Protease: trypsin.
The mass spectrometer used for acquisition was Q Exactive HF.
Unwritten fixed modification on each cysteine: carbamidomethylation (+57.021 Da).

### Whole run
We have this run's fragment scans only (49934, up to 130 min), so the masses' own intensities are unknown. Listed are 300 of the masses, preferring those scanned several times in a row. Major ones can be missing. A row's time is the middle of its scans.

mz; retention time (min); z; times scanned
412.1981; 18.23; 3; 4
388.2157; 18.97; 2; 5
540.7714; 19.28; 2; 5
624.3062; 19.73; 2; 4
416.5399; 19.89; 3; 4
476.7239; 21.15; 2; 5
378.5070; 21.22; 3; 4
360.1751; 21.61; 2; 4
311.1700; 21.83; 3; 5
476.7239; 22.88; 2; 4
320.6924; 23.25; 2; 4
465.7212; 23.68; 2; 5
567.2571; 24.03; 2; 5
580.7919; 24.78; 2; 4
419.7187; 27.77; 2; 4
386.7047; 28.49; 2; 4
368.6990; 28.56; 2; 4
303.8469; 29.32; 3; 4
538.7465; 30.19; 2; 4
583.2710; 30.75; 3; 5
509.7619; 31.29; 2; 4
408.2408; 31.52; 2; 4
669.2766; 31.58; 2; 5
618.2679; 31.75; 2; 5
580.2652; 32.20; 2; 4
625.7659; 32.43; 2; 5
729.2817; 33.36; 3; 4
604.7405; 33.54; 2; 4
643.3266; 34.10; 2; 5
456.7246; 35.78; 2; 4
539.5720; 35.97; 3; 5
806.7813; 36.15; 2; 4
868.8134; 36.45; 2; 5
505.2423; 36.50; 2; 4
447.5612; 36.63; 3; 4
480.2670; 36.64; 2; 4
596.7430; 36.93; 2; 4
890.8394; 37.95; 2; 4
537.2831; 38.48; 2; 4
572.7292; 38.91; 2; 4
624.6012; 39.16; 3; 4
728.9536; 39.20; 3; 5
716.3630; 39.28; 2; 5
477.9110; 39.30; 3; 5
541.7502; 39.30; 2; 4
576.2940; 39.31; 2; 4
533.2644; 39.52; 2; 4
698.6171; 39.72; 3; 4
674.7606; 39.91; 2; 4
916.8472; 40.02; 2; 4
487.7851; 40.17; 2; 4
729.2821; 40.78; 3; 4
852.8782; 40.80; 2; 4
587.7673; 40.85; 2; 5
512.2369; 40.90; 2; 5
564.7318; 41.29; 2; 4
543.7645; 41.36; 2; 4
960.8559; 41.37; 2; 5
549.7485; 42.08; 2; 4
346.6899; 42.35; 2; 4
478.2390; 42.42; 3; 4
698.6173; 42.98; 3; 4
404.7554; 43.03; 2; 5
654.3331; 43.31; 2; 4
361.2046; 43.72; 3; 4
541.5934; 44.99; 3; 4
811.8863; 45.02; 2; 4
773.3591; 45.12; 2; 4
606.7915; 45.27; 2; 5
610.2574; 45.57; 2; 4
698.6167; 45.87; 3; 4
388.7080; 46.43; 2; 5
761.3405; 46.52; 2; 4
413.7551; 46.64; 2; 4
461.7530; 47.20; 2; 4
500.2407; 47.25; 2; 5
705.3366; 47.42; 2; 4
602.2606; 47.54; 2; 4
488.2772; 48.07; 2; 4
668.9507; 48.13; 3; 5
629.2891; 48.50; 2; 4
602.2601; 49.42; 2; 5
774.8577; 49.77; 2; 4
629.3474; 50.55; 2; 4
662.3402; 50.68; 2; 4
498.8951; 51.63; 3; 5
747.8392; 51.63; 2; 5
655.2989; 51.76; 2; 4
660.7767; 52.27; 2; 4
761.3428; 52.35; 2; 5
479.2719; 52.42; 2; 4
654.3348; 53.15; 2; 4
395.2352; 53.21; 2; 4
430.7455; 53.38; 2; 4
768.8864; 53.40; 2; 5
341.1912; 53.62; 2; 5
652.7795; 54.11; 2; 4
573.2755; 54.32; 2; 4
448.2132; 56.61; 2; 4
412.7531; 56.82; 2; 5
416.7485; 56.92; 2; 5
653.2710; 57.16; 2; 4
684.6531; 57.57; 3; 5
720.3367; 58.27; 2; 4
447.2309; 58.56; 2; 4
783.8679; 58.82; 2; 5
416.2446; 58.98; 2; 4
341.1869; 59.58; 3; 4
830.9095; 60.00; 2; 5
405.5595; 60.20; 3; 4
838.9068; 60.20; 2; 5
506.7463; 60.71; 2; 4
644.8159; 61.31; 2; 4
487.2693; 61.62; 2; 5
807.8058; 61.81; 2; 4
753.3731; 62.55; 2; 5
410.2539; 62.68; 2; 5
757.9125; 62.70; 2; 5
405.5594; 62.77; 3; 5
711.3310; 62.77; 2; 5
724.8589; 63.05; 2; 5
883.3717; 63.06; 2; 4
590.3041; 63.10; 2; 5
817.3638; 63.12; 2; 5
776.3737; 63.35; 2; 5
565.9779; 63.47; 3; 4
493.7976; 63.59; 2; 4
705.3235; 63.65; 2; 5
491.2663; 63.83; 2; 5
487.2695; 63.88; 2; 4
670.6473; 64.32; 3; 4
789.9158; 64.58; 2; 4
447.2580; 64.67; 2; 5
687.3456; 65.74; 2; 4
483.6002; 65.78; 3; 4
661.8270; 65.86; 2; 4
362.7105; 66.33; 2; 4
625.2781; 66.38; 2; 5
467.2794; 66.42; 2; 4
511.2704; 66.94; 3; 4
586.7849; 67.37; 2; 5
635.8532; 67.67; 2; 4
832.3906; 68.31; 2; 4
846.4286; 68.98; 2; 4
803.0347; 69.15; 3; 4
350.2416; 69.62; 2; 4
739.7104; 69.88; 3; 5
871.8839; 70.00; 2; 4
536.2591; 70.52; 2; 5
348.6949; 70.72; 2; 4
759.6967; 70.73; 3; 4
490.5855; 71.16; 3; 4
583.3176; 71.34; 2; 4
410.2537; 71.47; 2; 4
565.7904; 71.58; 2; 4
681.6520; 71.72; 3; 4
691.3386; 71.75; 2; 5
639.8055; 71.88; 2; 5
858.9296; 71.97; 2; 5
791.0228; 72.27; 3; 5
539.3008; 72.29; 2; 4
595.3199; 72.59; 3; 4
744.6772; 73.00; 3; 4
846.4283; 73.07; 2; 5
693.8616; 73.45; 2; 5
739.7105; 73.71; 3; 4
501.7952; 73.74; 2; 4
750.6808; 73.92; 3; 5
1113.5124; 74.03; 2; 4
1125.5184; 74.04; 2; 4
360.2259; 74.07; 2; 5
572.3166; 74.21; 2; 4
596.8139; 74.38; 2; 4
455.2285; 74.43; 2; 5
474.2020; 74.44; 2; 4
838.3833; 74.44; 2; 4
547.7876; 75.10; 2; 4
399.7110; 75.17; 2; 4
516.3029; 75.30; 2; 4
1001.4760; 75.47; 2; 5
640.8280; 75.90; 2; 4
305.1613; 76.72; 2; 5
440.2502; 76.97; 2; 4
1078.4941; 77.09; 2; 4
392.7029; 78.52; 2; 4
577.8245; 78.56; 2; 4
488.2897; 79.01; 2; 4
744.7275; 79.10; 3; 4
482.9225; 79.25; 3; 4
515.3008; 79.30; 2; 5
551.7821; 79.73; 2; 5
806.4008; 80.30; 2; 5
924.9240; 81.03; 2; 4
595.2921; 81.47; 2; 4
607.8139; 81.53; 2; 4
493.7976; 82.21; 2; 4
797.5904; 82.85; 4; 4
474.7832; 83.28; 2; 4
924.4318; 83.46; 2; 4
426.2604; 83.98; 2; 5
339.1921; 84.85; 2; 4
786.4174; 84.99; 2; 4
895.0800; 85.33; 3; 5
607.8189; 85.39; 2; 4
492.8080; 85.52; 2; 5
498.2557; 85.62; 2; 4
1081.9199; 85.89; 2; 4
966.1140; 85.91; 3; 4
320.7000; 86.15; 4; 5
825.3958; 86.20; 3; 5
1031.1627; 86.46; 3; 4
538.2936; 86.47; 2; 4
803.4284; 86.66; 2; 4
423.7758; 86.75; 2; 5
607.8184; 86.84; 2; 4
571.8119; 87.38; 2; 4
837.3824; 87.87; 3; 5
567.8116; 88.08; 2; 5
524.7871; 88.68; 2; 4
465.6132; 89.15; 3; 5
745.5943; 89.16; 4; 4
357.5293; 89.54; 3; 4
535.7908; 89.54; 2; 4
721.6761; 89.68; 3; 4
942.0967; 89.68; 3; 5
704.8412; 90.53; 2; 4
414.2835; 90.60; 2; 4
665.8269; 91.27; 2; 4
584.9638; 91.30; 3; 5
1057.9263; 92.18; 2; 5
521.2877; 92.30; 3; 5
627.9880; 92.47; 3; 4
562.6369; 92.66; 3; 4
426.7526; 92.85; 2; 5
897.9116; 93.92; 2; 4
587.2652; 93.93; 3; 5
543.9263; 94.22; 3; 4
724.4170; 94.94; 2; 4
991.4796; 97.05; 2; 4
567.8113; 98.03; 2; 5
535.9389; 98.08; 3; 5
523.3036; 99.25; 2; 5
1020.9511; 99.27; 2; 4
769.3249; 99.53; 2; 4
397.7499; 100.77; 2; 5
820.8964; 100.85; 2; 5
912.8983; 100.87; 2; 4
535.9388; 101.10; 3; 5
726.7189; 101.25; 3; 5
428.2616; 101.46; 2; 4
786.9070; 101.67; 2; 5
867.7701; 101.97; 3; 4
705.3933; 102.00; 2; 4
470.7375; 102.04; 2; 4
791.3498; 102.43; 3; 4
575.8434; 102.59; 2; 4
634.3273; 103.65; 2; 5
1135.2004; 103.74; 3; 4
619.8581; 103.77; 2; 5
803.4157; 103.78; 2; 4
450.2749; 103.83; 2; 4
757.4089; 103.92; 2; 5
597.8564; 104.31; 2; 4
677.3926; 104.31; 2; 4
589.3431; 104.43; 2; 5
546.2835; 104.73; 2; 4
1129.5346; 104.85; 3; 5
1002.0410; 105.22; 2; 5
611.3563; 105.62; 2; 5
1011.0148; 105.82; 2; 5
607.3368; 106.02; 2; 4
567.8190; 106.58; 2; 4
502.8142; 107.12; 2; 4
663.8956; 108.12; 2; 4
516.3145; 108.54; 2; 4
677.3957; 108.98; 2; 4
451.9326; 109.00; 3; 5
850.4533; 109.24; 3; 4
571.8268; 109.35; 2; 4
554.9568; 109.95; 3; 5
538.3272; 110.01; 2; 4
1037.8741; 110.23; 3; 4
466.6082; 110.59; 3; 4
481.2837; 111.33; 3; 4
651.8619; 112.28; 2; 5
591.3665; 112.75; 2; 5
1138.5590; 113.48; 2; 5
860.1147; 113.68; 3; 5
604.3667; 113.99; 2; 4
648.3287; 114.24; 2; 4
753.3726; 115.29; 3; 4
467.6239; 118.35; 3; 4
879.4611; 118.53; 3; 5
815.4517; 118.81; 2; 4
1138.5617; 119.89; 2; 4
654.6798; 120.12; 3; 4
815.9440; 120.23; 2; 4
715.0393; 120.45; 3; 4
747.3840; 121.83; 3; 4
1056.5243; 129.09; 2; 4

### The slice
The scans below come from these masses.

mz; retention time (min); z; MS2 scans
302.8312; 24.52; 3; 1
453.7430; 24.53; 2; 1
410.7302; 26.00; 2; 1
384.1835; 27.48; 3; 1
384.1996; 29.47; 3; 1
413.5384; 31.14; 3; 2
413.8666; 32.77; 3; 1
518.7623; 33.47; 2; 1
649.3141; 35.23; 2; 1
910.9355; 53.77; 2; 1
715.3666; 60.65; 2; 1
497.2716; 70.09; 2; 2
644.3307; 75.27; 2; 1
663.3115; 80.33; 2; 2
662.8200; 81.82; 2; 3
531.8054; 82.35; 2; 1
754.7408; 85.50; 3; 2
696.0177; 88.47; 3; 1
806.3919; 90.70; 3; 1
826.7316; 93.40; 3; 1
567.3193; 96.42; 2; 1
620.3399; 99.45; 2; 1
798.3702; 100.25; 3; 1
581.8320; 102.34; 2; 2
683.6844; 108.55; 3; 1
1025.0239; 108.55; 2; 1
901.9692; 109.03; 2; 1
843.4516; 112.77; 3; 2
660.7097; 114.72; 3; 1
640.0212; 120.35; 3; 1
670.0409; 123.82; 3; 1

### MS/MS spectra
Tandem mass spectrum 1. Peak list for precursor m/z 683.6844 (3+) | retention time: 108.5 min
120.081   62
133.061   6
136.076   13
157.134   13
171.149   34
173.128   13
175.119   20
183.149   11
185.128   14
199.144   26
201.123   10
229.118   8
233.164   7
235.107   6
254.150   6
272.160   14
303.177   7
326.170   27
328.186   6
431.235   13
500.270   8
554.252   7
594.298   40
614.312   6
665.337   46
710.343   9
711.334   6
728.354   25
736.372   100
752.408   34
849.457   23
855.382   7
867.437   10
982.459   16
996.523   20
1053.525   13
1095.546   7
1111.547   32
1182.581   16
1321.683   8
Annotated peaks: 175.119 y1 +R, 303.177 y2 +Q, 431.235 y3 +Q, 594.298 y4 +Y, 665.337 y5 +A, 736.372 y6 +A, 849.457 y7 +I, 996.523 y8 +F, 1111.547 y9 +D, 1321.683 y11 +PL, 199.144 b2 +VV, 328.186 b3 +E, 500.270 b5 +TA, 614.312 b7 +GG, 728.354 b8 +N, 1053.525 b11 +PLD, 710.343 b8-18, 711.334 b8-17, 1182.581 b12-18, 171.149 a2, 201.123 int(VE-28), 229.118 int(VE), 235.107 int(AY), 326.170 int(PLD), 120.081 immonium F, 136.076 immonium Y
Best match: VVETAGGNPLDFIAAYQQR
How sure: 99%
Looks chimeric with: LASLDDPFSVFR, charge 2, m/z 683.85; its peaks: 185.128 b2, 272.160 b3, 752.408 y6, 867.437 y7, 982.459 y8, 1095.546 y9

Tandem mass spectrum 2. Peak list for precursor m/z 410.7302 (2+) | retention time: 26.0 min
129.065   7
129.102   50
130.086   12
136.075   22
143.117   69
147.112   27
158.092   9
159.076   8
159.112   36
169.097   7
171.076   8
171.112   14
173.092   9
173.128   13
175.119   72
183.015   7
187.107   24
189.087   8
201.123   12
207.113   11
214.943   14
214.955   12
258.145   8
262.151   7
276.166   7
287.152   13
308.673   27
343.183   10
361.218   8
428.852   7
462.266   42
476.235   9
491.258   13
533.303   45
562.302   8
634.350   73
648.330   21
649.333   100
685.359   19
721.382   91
Annotated peaks: 175.119 y1 +R, 262.151 y2 +S, 361.218 y3 +V, 462.266 y4 +T, 533.303 y5 +A, 634.350 y6 +T, 721.382 y7 +S, 187.107 b2 +VS, 158.092 y1-17, 308.673 y6-18(2+), 169.097 b2-18, 159.112 a2, 171.076 int(ST-18), 173.092 int(TA), 173.128 int(TV-28), 189.087 int(ST), 201.123 int(TV)
Best match: VSTATVSR
How sure: 99%

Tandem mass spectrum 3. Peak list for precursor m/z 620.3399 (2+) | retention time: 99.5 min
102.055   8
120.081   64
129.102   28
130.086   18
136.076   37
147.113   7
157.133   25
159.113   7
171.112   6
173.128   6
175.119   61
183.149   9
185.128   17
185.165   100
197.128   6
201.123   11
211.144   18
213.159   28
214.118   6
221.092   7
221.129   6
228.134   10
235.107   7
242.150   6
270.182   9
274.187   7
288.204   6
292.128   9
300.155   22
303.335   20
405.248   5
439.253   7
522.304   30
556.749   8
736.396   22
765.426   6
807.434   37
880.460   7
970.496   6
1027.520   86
Annotated peaks: 175.119 y1 +R, 288.204 y2 +L, 522.304 y4 +SF, 736.396 y6 +VD, 807.434 y7 +A, 970.496 y8 +Y, 1027.520 y9 +G, 213.159 b2 +VI, 270.182 b3 +G, 185.165 a2, 171.112 int(IG), 221.092 int(GY), 235.107 int(YA), 292.128 int(GYA), 120.081 immonium F, 136.076 immonium Y
Best match: VIGYAVDSFLR
How sure: 99%

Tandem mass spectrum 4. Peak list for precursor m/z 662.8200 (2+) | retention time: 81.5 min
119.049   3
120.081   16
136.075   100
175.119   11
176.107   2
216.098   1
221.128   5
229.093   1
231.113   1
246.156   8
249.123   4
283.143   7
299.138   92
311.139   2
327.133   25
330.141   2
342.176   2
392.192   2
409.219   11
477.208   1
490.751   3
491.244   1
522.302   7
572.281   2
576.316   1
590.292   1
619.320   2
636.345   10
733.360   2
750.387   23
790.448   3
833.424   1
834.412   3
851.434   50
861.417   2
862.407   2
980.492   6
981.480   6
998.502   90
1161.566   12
Annotated peaks: 175.119 y1 +R, 246.156 y2 +A, 409.219 y3 +Y, 522.302 y4 +L, 636.345 y5 +N, 750.387 y6 +N, 851.434 y7 +T, 998.502 y8 +F, 1161.566 y9 +Y, 327.133 b2 +YY, 392.192 y3-17, 619.320 y5-17, 733.360 y6-17, 833.424 y7-18, 834.412 y7-17, 980.492 y8-18, 981.480 y8-17, 490.751 y8-18(2+), 491.244 y8-17(2+), 572.281 y9-18(2+), 299.138 a2, 216.098 int(TN), 221.128 int(FT-28), 229.093 int(NN), 231.113 int(FT-18), 249.123 int(FT), 283.143 int(YF-28), 311.139 int(YF), 330.141 int(TNN), 342.176 int(NNL), 477.208 int(FTNN), 120.081 immonium F, 136.075 immonium Y
Best match: YYFTNNLYAR
How sure: 99%

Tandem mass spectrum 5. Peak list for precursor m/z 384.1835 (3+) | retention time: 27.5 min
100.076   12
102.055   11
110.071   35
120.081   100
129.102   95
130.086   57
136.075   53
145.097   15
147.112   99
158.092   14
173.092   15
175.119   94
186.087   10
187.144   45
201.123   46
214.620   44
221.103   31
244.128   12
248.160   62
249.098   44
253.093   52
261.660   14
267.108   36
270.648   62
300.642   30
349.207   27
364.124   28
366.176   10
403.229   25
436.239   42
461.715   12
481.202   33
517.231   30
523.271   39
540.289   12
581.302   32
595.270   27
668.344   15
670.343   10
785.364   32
Annotated peaks: 147.112 y1 +K, 248.160 y2 +T, 349.207 y3 +T, 436.239 y4 +S, 523.271 y5 +S, 670.343 y6 +F, 785.364 y7 +D, 461.715 y8(2+) +H, 366.176 b3 +VEH, 481.202 b4 +D, 129.102 y1-18, 130.086 y1-17, 517.231 y9-18(2+), 201.123 a2, 249.098 int(EH-18), 253.093 int(HD), 267.108 int(EH), 102.055 immonium E, 110.071 immonium H, 120.081 immonium F
Best match: VEHDFSSTTK
How sure: 99%

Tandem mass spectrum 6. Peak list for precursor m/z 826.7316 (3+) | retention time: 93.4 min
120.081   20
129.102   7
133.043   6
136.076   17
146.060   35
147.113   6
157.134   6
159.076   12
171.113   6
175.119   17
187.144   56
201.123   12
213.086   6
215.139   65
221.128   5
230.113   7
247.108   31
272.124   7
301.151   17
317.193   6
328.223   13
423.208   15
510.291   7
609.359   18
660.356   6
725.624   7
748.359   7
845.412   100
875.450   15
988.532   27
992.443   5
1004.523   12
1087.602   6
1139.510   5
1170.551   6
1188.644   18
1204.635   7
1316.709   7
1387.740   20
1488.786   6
Annotated peaks: 175.119 y1 +R, 317.193 y3 +AA, 748.359 y7, 845.412 y8 +P, 423.208 y8(2+), 992.443 y9 +M(ox), 215.139 b2 +TL, 328.223 b3 +I, 1170.551 y12-64, 187.144 a2, 171.113 int(VA), 272.124 int(N(deam)GV), 133.043 immonium C(cam)
Best match: TLIAN(deam)GVLCVAEGANM(ox)PSTNEAAR picked at isotope +2
How sure: 75%
Other candidates: TLIANGVLCVAEGAN(deam)M(ox)PSTNEAAR picked at isotope +2 (prob. 15%)

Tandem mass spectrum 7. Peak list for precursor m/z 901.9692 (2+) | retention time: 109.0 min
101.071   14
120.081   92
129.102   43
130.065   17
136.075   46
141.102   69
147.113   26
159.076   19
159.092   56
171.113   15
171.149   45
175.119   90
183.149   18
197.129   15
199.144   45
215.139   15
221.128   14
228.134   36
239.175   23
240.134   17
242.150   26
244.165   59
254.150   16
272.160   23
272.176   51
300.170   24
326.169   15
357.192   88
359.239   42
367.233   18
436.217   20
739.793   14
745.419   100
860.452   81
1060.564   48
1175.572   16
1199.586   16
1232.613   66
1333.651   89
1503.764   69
Annotated peaks: 175.119 y1 +R, 359.239 y3 +AL, 745.419 y7, 860.452 y8 +N(deam), 1060.564 y10 +SL, 1232.613 y12 +GD, 1333.651 y13 +T, 1503.764 y15 +GL, 300.170 b2 +IW, 357.192 b3 +G, 272.176 a2, 159.076 int(TG), 171.113 int(GL), 197.129 int(LT-18), 215.139 int(LT), 254.150 int(GLT-18), 272.160 int(GLT), 159.092 immonium W
Best match: IWGLTGDSLN(deam)GLTDALR
How sure: 99%

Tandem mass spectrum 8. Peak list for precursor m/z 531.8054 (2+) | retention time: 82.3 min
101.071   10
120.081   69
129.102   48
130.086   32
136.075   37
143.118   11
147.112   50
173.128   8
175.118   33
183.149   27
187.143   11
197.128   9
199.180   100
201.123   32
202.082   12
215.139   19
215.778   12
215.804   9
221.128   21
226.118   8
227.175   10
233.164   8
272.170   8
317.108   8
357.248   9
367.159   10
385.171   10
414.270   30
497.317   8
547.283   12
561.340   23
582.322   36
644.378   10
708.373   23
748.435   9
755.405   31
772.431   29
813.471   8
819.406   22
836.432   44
Annotated peaks: 147.112 y1 +K, 357.248 y3 +PI, 414.270 y4 +G, 561.340 y5 +F, 708.373 y6 +M(ox), 836.432 y7 +Q, 227.175 b2 +LL, 129.102 y1-18, 130.086 y1-17, 644.378 y6-64, 772.431 y7-64, 819.406 y7-17, 199.180 a2, 101.071 immonium Q, 120.081 immonium F
Best match: LLQM(ox)FGPIK
How sure: 98%

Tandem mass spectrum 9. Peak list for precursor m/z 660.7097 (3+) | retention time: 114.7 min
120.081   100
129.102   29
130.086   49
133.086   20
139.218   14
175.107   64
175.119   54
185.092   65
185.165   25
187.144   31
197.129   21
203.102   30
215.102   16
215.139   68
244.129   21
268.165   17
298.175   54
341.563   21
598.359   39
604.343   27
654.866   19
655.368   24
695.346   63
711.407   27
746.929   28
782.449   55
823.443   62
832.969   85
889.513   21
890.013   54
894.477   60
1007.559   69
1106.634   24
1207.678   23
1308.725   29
Annotated peaks: 175.119 y1 +R, 695.346 y7, 823.443 y8 +K, 894.477 y9 +A, 1007.559 y10 +L, 1106.634 y11 +V, 1207.678 y12 +T, 604.343 y12(2+), 1308.725 y13 +T, 654.866 y13(2+), 711.407 y14(2+) +I, 746.929 y15(2+) +A, 782.449 y16(2+) +A, 832.969 y17(2+) +T, 889.513 y18(2+) +L, 203.102 b2 +TT, 185.092 b2-18, 298.175 b3-18, 175.107 a2, 187.144 int(TL-28), 197.129 int(TL-18), 215.139 int(TL), 244.129 int(TAA), 655.368 y13(2+) 13C
Best match: TTLTAAITTVLAKTYGGAAR
How sure: 99%

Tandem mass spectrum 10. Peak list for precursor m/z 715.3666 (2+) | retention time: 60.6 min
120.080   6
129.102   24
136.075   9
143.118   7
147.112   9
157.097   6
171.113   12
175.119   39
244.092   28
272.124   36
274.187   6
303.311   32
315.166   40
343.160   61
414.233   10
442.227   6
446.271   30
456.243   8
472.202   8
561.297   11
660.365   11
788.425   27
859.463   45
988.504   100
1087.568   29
Annotated peaks: 175.119 y1 +R, 274.187 y2 +V, 446.271 y4 +TA, 561.297 y5 +D, 660.365 y6 +V, 788.425 y7 +Q, 859.463 y8 +A, 988.504 y9 +E, 1087.568 y10 +V, 157.097 b2 +VG, 272.124 b3 +D, 343.160 b4 +A, 442.227 b5 +V, 129.102 a2, 315.166 a4, 414.233 a5, 143.118 int(AV-28), 171.113 int(AV), 244.092 int(GDA)
Best match: VGDAVEAQVDTAVR
How sure: 99%

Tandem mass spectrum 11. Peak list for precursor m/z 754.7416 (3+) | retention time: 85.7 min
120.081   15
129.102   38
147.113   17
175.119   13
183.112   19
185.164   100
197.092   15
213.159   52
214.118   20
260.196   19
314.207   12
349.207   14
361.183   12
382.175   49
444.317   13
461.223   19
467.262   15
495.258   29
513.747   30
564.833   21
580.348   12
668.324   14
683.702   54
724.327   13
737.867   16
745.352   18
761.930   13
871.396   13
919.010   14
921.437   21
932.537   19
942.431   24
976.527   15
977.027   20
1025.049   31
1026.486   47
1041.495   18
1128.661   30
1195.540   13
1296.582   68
Annotated peaks: 147.113 y1 +K, 349.207 y3 +TT, 932.537 y10, 1128.661 y12 +PV, 564.833 y12(2+), 761.930 y16(2+), 919.010 y20(2+), 976.527 y21(2+) +N(deam), 1025.049 y22(2+) +P, 683.702 y22(3+), 214.118 b2 +VN, 129.102 y1-18, 197.092 b2-17, 314.207 int(ISL), 977.027 y21(2+) 13C
Best match: VNPN(deam)GSGISLGHPVGATGAIITTK
How sure: 90%

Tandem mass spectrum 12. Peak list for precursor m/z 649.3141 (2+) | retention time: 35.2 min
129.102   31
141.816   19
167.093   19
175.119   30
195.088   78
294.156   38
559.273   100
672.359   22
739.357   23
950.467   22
Annotated peaks: 559.273 y5, 672.359 y6 +L, 195.088 b2 +GH, 294.156 b3 +V, 739.357 b7, 129.102 y1-18, 167.093 a2
Best match: GHVM(ox)NALPEDAK
How sure: 90%

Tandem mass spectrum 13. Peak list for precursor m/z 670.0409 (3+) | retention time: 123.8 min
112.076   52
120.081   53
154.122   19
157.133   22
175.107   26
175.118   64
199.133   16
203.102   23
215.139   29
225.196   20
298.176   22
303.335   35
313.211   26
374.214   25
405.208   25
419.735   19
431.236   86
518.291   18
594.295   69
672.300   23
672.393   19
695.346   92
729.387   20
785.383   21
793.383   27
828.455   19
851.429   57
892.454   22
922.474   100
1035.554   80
Compared with scan 9, the neutral mass is about 27.99 Da heavier. The peaks in common include that scan's b2, y1 and y7. Shifted by that mass: scan 9's y8 to 851.429, y9 to 922.474, y10 to 1035.554.
Annotated peaks: 175.118 y1 +R, 374.214 y4 +GAA, 431.236 y5 +G, 594.295 y6 +Y, 695.346 y7 +T, 851.429 y8 +K(fo), 922.474 y9 +A, 1035.554 y10 +L, 203.102 b2 +TT, 672.393 b7, 298.176 b3-18, 175.107 a2, 215.139 int(TL)
Best match: TTLTAAITTVLAK(fo)TYGGAAR
How sure: 90%

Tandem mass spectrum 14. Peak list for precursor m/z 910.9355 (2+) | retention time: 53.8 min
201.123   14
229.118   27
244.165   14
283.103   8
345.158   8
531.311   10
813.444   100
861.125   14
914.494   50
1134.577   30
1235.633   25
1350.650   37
Annotated peaks: 244.165 y2 +PK, 531.311 y5 +LSS, 813.444 y8 +PGQ, 914.494 y9 +T, 1134.577 y11 +GY, 1235.633 y12 +T, 1350.650 y13 +D, 229.118 b2 +VE, 201.123 a2
Best match: VEGNADTGYTPGQLSSPK
How sure: 90%

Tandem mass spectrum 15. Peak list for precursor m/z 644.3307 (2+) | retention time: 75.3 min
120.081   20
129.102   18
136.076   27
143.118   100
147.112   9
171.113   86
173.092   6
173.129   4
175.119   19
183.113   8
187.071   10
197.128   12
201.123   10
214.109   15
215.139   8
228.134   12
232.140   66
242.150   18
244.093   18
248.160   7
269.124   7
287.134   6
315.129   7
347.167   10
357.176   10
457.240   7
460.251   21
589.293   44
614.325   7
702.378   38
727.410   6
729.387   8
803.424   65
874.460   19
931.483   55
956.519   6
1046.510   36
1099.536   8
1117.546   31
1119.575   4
Annotated peaks: 175.119 y1 +R, 232.140 y2 +G, 347.167 y3 +D, 460.251 y4 +L, 589.293 y5 +E, 702.378 y6 +L, 803.424 y7 +T, 874.460 y8 +A, 931.483 y9 +G, 1046.510 y10 +D, 1117.546 y11 +A, 171.113 b2 +GL, 242.150 b3 +A, 357.176 b4 +D, 457.240 y9-18(2+), 1099.536 y11-18, 143.118 a2, 173.092 int(AT), 187.071 int(AD), 197.128 int(TL-18), 215.139 int(TL), 244.093 int(ADG), 315.129 int(ADGA)
Best match: GLADGATLELDGR
How sure: 99%

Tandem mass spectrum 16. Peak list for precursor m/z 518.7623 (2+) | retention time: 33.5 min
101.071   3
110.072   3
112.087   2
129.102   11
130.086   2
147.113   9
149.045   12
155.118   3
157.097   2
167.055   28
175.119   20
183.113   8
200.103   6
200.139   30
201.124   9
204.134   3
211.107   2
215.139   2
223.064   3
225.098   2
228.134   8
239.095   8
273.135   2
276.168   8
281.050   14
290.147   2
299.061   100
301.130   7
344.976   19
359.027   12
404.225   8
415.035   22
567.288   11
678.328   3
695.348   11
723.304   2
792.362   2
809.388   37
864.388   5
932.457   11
Annotated peaks: 175.119 y1 +R, 276.168 y2 +T, 404.225 y3 +Q, 567.288 y4 +Y, 695.348 y5 +Q, 809.388 y6 +N, 228.134 b2 +NL, 792.362 y6-17, 211.107 b2-17, 200.139 a2, 101.071 immonium Q, 112.087 immonium R-17
Best match: NLNQYQTR
How sure: 99%

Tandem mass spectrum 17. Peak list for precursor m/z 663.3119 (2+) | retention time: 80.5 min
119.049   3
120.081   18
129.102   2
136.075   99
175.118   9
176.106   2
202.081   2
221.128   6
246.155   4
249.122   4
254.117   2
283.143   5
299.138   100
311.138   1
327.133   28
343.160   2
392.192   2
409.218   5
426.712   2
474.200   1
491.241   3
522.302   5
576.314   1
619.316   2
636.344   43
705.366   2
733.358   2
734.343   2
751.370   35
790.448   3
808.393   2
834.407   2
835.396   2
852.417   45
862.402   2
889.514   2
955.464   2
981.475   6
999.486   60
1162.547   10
Relative to scan 4, this peptide measures about 0.98 Da heavier. Recurring here: scan 4's b2, y1, y2, y3, y4 and y5. Moved by the same mass: that scan's y6 to 751.370, y7 to 852.417, y8 to 999.486, y9 to 1162.547.
Annotated peaks: 175.118 y1 +R, 246.155 y2 +A, 409.218 y3 +Y, 522.302 y4 +L, 636.344 y5 +N, 751.370 y6 +N(deam), 852.417 y7 +T, 426.712 y7(2+), 999.486 y8 +F, 1162.547 y9 +Y, 327.133 b2 +YY, 474.200 b3 +F, 392.192 y3-17, 619.316 y5-17, 734.343 y6-17, 834.407 y7-18, 835.396 y7-17, 981.475 y8-18, 491.241 y8-18(2+), 299.138 a2, 221.128 int(FT-28), 249.122 int(FT), 283.143 int(YF-28), 311.138 int(YF), 343.160 int(N(deam)NL), 120.081 immonium F, 136.075 immonium Y
Best match: YYFTN(deam)NLYAR
How sure: 99%

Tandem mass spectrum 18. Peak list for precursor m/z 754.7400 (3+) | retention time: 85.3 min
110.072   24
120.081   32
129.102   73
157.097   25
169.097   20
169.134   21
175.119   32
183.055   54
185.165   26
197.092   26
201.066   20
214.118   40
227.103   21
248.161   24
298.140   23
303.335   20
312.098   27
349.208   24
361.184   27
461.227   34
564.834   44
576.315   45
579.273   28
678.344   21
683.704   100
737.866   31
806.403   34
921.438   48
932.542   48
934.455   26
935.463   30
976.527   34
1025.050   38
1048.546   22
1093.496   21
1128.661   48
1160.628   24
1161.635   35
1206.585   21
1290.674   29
Same precursor as scan 11 and at about the same time. Shared peaks include scan 11's b2, y3, y10, y12, y12(2+), y21(2+), y22(2+) and y22(3+).
Annotated peaks: 248.161 y2 +TK, 349.208 y3 +T, 932.542 y10, 1128.661 y12 +PV, 564.834 y12(2+), 976.527 y21(2+), 1025.050 y22(2+) +P, 683.704 y22(3+), 214.118 b2 +VN, 129.102 y1-18, 197.092 b2-17, 110.072 immonium H
Best match: VNPN(deam)GSGISLGHPVGATGAIITTK
How sure: 90%

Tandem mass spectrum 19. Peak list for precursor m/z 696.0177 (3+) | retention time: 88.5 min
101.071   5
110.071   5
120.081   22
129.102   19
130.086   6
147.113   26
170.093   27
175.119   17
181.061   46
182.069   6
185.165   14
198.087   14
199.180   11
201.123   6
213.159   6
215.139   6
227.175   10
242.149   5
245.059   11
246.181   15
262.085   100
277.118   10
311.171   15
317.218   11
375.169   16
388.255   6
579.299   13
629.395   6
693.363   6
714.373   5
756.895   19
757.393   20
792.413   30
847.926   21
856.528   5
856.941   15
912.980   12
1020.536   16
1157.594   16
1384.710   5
Annotated peaks: 147.113 y1 +K, 246.181 y2 +V, 317.218 y3 +A, 388.255 y4 +A, 629.395 y6 +QL, 1020.536 y9 +FED, 1157.594 y10 +H, 579.299 y10(2+), 1384.710 y13 +AGV, 756.895 y15(2+) +GA, 792.413 y16(2+) +A, 912.980 y18(2+) +IQ, 262.085 b2 +NM(ox), 375.169 b3 +I, 129.102 y1-18, 130.086 y1-17, 847.926 y17-17(2+), 198.087 b2-64, 245.059 b2-17, 311.171 b3-64, 242.149 int(IQ), 277.118 int(FE), 101.071 immonium Q, 110.071 immonium H, 120.081 immonium F, 757.393 y15(2+) 13C
Best match: NM(ox)IQAGAAGVHFEDQLAAVK
How sure: 99%

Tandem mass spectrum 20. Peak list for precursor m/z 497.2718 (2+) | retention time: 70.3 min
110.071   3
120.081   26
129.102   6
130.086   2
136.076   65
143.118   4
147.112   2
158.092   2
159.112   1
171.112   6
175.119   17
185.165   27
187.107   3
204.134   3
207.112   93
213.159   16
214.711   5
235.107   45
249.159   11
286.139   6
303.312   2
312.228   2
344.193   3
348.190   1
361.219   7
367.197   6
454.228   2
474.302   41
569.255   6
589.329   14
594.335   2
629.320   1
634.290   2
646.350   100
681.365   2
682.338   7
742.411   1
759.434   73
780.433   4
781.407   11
Annotated peaks: 175.119 y1 +R, 361.219 y3 +SV, 474.302 y4 +L, 589.329 y5 +D, 646.350 y6 +G, 759.434 y7 +I, 235.107 b2 +AY, 348.190 b3 +I, 158.092 y1-17, 344.193 y3-17, 629.320 y6-17, 742.411 y7-17, 207.112 a2, 143.118 int(IG-28), 159.112 int(SV-28), 171.112 int(IG), 187.107 int(SV), 286.139 int(IGD), 136.076 immonium Y
Best match: AYIGDLSVR
How sure: 99%
Looks chimeric with: VLVLSDYGK, charge 2, m/z 497.28; its peaks: 147.112 y1, 204.134 y2, 213.159 b2, 312.228 b3, 367.197 y3, 569.255 y5, 682.338 y6, 781.407 y7

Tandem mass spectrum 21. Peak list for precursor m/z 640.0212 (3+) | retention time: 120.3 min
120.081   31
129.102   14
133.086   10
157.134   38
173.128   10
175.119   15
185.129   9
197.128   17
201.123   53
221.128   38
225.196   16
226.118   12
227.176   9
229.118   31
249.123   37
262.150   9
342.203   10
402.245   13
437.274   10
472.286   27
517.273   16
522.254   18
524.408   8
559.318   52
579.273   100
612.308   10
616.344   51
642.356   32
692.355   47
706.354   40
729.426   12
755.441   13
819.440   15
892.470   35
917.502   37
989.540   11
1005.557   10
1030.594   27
Annotated peaks: 175.119 y1 +R, 262.150 y2 +S, 472.286 y4 +PI, 559.318 y5 +S, 706.354 y6 +M(ox), 819.440 y7 +L, 989.540 y9 +GL, 229.118 b2 +EV, 342.203 b3 +L, 642.356 y6-64, 755.441 y7-64, 437.274 b4-18, 201.123 a2
Best match: EVLLAQLCGLLM(ox)SPISR picked at isotope +2
How sure: 99%

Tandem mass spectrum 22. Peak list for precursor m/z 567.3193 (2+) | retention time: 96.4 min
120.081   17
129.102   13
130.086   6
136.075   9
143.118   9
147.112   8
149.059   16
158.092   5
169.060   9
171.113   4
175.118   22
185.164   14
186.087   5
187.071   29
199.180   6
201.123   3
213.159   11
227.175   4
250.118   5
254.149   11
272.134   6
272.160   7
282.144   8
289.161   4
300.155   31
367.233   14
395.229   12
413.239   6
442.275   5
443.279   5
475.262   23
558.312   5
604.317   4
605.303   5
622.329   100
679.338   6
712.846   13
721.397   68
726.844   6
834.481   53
Annotated peaks: 175.118 y1 +R, 289.161 y2 +N, 475.262 y4 +SV, 622.329 y5 +F, 721.397 y6 +V, 834.481 y7 +L, 187.071 b2 +EG, 300.155 b3 +I, 413.239 b4 +L, 158.092 y1-17, 272.134 y2-17, 604.317 y5-18, 605.303 y5-17, 169.060 b2-18, 282.144 b3-18, 395.229 b4-18, 272.160 a3, 558.312 precursor-18(2+), 143.118 int(GI-28), 171.113 int(GI), 185.164 int(LV-28), 199.180 int(IL-28), 213.159 int(LV), 227.175 int(IL), 120.081 immonium F
Best match: EGILVFSVNR
How sure: 99%

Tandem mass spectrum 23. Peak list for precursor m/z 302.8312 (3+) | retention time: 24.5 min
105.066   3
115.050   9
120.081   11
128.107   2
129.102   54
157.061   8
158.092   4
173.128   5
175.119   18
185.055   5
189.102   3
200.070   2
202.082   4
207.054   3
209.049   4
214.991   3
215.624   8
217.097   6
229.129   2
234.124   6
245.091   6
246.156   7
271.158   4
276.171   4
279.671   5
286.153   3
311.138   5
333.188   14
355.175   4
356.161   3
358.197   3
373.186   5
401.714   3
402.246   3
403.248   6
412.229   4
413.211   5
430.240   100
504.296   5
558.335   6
Annotated peaks: 175.119 y1 +R, 246.156 y2 +A, 333.188 y3 +S, 430.240 y4 +P, 215.624 y4(2+), 558.335 y5 +K, 279.671 y5(2+), 202.082 b2 +SN, 158.092 y1-17, 229.129 y2-17, 412.229 y4-18, 413.211 y4-17, 271.158 y5-17(2+), 401.714 y7-17(2+), 185.055 b2-17, 276.171 int(FK), 120.081 immonium F
Best match: SNFKPSAR
How sure: 99%

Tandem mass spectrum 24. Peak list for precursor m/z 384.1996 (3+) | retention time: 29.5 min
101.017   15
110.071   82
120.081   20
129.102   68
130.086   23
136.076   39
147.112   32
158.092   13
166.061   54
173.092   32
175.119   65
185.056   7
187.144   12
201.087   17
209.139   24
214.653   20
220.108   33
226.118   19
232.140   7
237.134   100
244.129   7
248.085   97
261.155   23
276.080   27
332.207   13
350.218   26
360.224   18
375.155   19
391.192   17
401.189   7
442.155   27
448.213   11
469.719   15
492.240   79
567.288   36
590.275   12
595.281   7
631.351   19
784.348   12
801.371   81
Annotated peaks: 147.112 y1 +K, 261.155 y2 +N, 360.224 y3 +V, 590.275 y5 +DD, 801.371 y7 +PN, 401.189 y7(2+), 469.719 y8(2+) +H, 350.218 b3 +LVH, 129.102 y1-18, 130.086 y1-17, 244.129 y2-17, 784.348 y7-17, 332.207 b3-18, 442.155 int(PNDD), 110.071 immonium H
Best match: LVHPNDDVNK
How sure: 99%

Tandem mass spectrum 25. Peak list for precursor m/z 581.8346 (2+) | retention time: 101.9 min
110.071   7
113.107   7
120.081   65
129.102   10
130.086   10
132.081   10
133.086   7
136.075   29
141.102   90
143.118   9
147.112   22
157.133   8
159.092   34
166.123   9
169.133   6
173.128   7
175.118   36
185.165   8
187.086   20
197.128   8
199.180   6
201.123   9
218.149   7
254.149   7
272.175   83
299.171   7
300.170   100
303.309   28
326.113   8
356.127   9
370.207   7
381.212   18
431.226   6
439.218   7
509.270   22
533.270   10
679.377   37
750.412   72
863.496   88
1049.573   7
Annotated peaks: 147.112 y1 +K, 218.149 y2 +A, 381.212 y3 +Y, 509.270 y5 +GA, 679.377 y7 +GL, 750.412 y8 +A, 863.496 y9 +L, 1049.573 y10 +W, 300.170 b2 +IW, 129.102 y1-18, 130.086 y1-17, 201.123 y2-17, 272.175 a2, 299.171 int(AGLG), 136.075 immonium Y, 159.092 immonium W
Best match: IWLAGLGAYAK
How sure: 99%

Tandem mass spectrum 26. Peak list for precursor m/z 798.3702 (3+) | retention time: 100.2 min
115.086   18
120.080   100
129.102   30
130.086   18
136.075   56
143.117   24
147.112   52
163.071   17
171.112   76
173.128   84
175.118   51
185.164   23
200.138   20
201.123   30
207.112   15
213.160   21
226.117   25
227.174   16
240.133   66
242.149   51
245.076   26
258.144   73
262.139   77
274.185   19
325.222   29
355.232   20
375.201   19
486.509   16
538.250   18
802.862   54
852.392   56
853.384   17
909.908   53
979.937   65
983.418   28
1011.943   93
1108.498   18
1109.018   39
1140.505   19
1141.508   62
Annotated peaks: 147.112 y1 +K, 262.139 y2 +D, 538.250 y4 +FE, 802.862 y12(2+), 852.392 y13(2+) +V, 909.908 y14(2+) +D, 983.418 y15(2+) +M(ox), 1011.943 y16(2+) +G, 1140.505 y19(2+) +GSL, 171.112 b2 +IG, 258.144 b3 +S, 129.102 y1-18, 130.086 y1-17, 979.937 y16-64(2+), 240.133 b3-18, 143.117 a2, 173.128 int(SL-28), 201.123 int(SL), 245.076 int(ED), 120.080 immonium F, 136.075 immonium Y
Best match: IGSLGM(ox)DVYENERDLFFEDK
How sure: 99%

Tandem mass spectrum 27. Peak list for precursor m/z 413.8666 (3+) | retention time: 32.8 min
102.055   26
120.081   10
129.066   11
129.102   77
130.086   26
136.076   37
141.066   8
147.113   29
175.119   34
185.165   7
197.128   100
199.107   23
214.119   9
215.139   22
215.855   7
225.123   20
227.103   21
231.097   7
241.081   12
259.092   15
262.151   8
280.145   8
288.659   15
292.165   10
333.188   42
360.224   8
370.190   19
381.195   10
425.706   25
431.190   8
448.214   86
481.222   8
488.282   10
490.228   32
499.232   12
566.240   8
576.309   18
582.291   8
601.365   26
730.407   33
Annotated peaks: 175.119 y1 +R, 262.151 y2 +S, 333.188 y3 +A, 448.214 y4 +N(deam), 576.309 y5 +K, 288.659 y5(2+), 370.190 y6(2+) +Y, 499.232 y8(2+) +EE, 431.190 y4-17, 280.145 y5-17(2+), 425.706 y7-18(2+), 490.228 y8-18(2+), 225.123 b2-18, 102.055 a1, 215.139 a2, 231.097 int(EE-28), 241.081 int(EE-18), 259.092 int(EE), 292.165 int(YK), 136.076 immonium Y
Best match: ELEEYKN(deam)ASR
How sure: 99%

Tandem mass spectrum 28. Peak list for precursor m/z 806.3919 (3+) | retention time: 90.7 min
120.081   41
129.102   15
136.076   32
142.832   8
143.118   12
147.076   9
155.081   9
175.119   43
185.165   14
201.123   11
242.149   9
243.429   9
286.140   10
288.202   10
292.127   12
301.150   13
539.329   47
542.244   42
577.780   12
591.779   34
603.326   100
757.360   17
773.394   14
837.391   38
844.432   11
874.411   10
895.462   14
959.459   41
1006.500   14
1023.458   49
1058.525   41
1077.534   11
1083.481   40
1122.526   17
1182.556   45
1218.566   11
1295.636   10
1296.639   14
Annotated peaks: 175.119 y1 +R, 288.202 y2 +I, 603.326 y5 +PAM(ox), 837.391 y7 +SM(ox), 1023.458 y9 +DA, 1122.526 y10 +V, 757.360 b7, 1083.481 b10 +PND, 542.244 b10(2+), 1182.556 b11 +V, 591.779 b11(2+), 1295.636 b12 +I, 539.329 y5-64, 773.394 y7-64, 844.432 y8-64, 959.459 y9-64, 1058.525 y10-64, 143.118 a2, 286.140 int(VDA), 120.081 immonium F, 1296.639 b12 13C
Best match: GITNFHSPNDVIVDASM(ox)PAM(ox)IR
How sure: 90%

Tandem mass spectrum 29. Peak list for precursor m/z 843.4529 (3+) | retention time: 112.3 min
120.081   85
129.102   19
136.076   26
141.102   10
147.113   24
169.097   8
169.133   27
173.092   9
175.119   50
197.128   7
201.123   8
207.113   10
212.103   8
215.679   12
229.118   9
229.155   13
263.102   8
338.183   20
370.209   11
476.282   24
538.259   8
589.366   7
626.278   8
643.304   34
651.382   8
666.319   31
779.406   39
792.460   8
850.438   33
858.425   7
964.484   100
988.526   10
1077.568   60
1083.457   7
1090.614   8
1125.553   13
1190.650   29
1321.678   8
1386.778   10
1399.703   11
Annotated peaks: 175.119 y1 +R, 338.183 y2 +Y, 538.259 y4 +EA, 666.319 y5 +Q, 779.406 y6 +L, 850.438 y7 +A, 964.484 y8 +N, 1077.568 y9 +I, 1190.650 y10 +L, 1386.778 y12 +PV, 173.092 b2 +TA, 643.304 b6, 626.278 b6-17, 169.133 int(PV-28), 197.128 int(PV), 201.123 int(LS), 212.103 int(GGP), 229.118 int(ID), 136.076 immonium Y
Best match: TAIDNQLALSGGPVLINALQEAYR picked at isotope +1
How sure: 95%

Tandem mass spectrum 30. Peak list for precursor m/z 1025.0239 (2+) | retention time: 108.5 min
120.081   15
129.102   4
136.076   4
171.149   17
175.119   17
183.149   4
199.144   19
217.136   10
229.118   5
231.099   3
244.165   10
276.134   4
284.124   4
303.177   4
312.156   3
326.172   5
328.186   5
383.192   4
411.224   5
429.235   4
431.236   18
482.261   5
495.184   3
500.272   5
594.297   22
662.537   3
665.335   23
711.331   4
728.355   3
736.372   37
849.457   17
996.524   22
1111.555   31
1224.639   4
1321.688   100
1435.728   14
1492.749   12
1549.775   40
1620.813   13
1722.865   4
The same neutral mass as scan 1, in a different charge state and at about the same time. Shared peaks include scan 1's y3, y4, y5, y6, y7, y8, y9 and y11.
Annotated peaks: 175.119 y1 +R, 303.177 y2 +Q, 431.236 y3 +Q, 594.297 y4 +Y, 665.335 y5 +A, 736.372 y6 +A, 849.457 y7 +I, 996.524 y8 +F, 1111.555 y9 +D, 1224.639 y10 +L, 1321.688 y11 +P, 1435.728 y12 +N, 1492.749 y13 +G, 1549.775 y14 +G, 1620.813 y15 +A, 199.144 b2 +VV, 328.186 b3 +E, 429.235 b4 +T, 500.272 b5 +A, 728.355 b8 +GGN, 411.224 b4-18, 482.261 b5-18, 711.331 b8-17, 171.149 a2, 229.118 int(VE), 231.099 int(ET), 326.172 int(PLD), 120.081 immonium F, 136.076 immonium Y
Best match: VVETAGGNPLDFIAAYQQR
How sure: 99%

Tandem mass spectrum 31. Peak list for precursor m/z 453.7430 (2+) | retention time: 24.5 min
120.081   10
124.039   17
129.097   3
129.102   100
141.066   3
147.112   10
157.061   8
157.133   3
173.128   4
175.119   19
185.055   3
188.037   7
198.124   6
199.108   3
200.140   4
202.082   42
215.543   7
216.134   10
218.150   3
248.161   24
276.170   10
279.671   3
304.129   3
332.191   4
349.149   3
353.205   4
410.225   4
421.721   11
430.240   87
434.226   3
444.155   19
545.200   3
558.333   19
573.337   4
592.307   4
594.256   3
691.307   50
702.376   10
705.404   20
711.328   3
The same neutral mass as scan 23, at another charge and at about the same time. The peaks in common include that scan's b2, y1, y4, y5 and y5(2+).
Annotated peaks: 175.119 y1 +R, 430.240 y4 +PSA, 558.333 y5 +K, 279.671 y5(2+), 705.404 y6 +F, 353.205 y6(2+), 410.225 y7(2+) +N, 202.082 b2 +SN, 349.149 b3 +F, 185.055 b2-17, 120.081 immonium F
Best match: SNFKPSAR
How sure: 98%

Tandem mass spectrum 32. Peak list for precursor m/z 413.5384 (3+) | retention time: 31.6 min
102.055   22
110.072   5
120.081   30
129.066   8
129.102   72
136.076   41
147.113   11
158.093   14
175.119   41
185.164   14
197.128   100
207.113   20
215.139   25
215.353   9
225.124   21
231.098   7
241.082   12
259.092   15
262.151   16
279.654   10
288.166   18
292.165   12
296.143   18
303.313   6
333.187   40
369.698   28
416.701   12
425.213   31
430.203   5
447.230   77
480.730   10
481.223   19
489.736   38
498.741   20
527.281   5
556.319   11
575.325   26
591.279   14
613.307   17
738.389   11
Against scan 27, the neutral mass is about 0.98 Da lighter. The peaks in common include that scan's y1, y2 and y3. Moved by the same mass, divided by the ion's charge: that scan's y4 to 447.230, y5 to 575.325, y5(2+) to 288.166, y6(2+) to 369.698, y8(2+) to 498.741.
Annotated peaks: 175.119 y1 +R, 262.151 y2 +S, 333.187 y3 +A, 447.230 y4 +N, 575.325 y5 +K, 288.166 y5(2+), 738.389 y6 +Y, 369.698 y6(2+), 498.741 y8(2+) +EE, 158.093 y1-17, 430.203 y4-17, 279.654 y5-17(2+), 425.213 y7-18(2+), 489.736 y8-18(2+), 225.124 b2-18, 102.055 a1, 215.139 a2, 231.098 int(EE-28), 241.082 int(EE-18), 259.092 int(EE), 292.165 int(YK), 136.076 immonium Y
Best match: ELEEYKNASR
How sure: 99%

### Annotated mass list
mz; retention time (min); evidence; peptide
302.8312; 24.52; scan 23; SNFKPSAR
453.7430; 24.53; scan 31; SNFKPSAR
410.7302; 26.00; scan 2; VSTATVSR
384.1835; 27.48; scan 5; VEHDFSSTTK
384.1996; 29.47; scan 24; LVHPNDDVNK
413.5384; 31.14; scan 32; ELEEYKNASR
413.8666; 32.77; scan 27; ELEEYKN(deam)ASR
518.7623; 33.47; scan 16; NLNQYQTR
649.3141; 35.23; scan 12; GHVM(ox)NALPEDAK
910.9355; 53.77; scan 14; VEGNADTGYTPGQLSSPK
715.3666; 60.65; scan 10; VGDAVEAQVDTAVR
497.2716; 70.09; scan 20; AYIGDLSVR
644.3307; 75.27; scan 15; GLADGATLELDGR
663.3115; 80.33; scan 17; YYFTN(deam)NLYAR
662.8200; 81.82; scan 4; YYFTNNLYAR
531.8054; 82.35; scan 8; LLQM(ox)FGPIK
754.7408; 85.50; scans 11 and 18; VNPN(deam)GSGISLGHPVGATGAIITTK
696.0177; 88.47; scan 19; NM(ox)IQAGAAGVHFEDQLAAVK
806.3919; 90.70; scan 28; GITNFHSPNDVIVDASM(ox)PAM(ox)IR
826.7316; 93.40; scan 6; TLIAN(deam)GVLCVAEGANM(ox)PSTNEAAR picked at isotope +2 (uncertain)
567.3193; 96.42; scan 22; EGILVFSVNR
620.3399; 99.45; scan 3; VIGYAVDSFLR
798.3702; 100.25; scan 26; IGSLGM(ox)DVYENERDLFFEDK
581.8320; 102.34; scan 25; IWLAGLGAYAK
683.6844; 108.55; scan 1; VVETAGGNPLDFIAAYQQR
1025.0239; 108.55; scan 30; VVETAGGNPLDFIAAYQQR
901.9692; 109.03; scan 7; IWGLTGDSLN(deam)GLTDALR
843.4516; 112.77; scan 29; TAIDNQLALSGGPVLINALQEAYR picked at isotope +1
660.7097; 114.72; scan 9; TTLTAAITTVLAKTYGGAAR
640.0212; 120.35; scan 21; EVLLAQLCGLLM(ox)SPISR picked at isotope +2
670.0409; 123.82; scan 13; TTLTAAITTVLAK(fo)TYGGAAR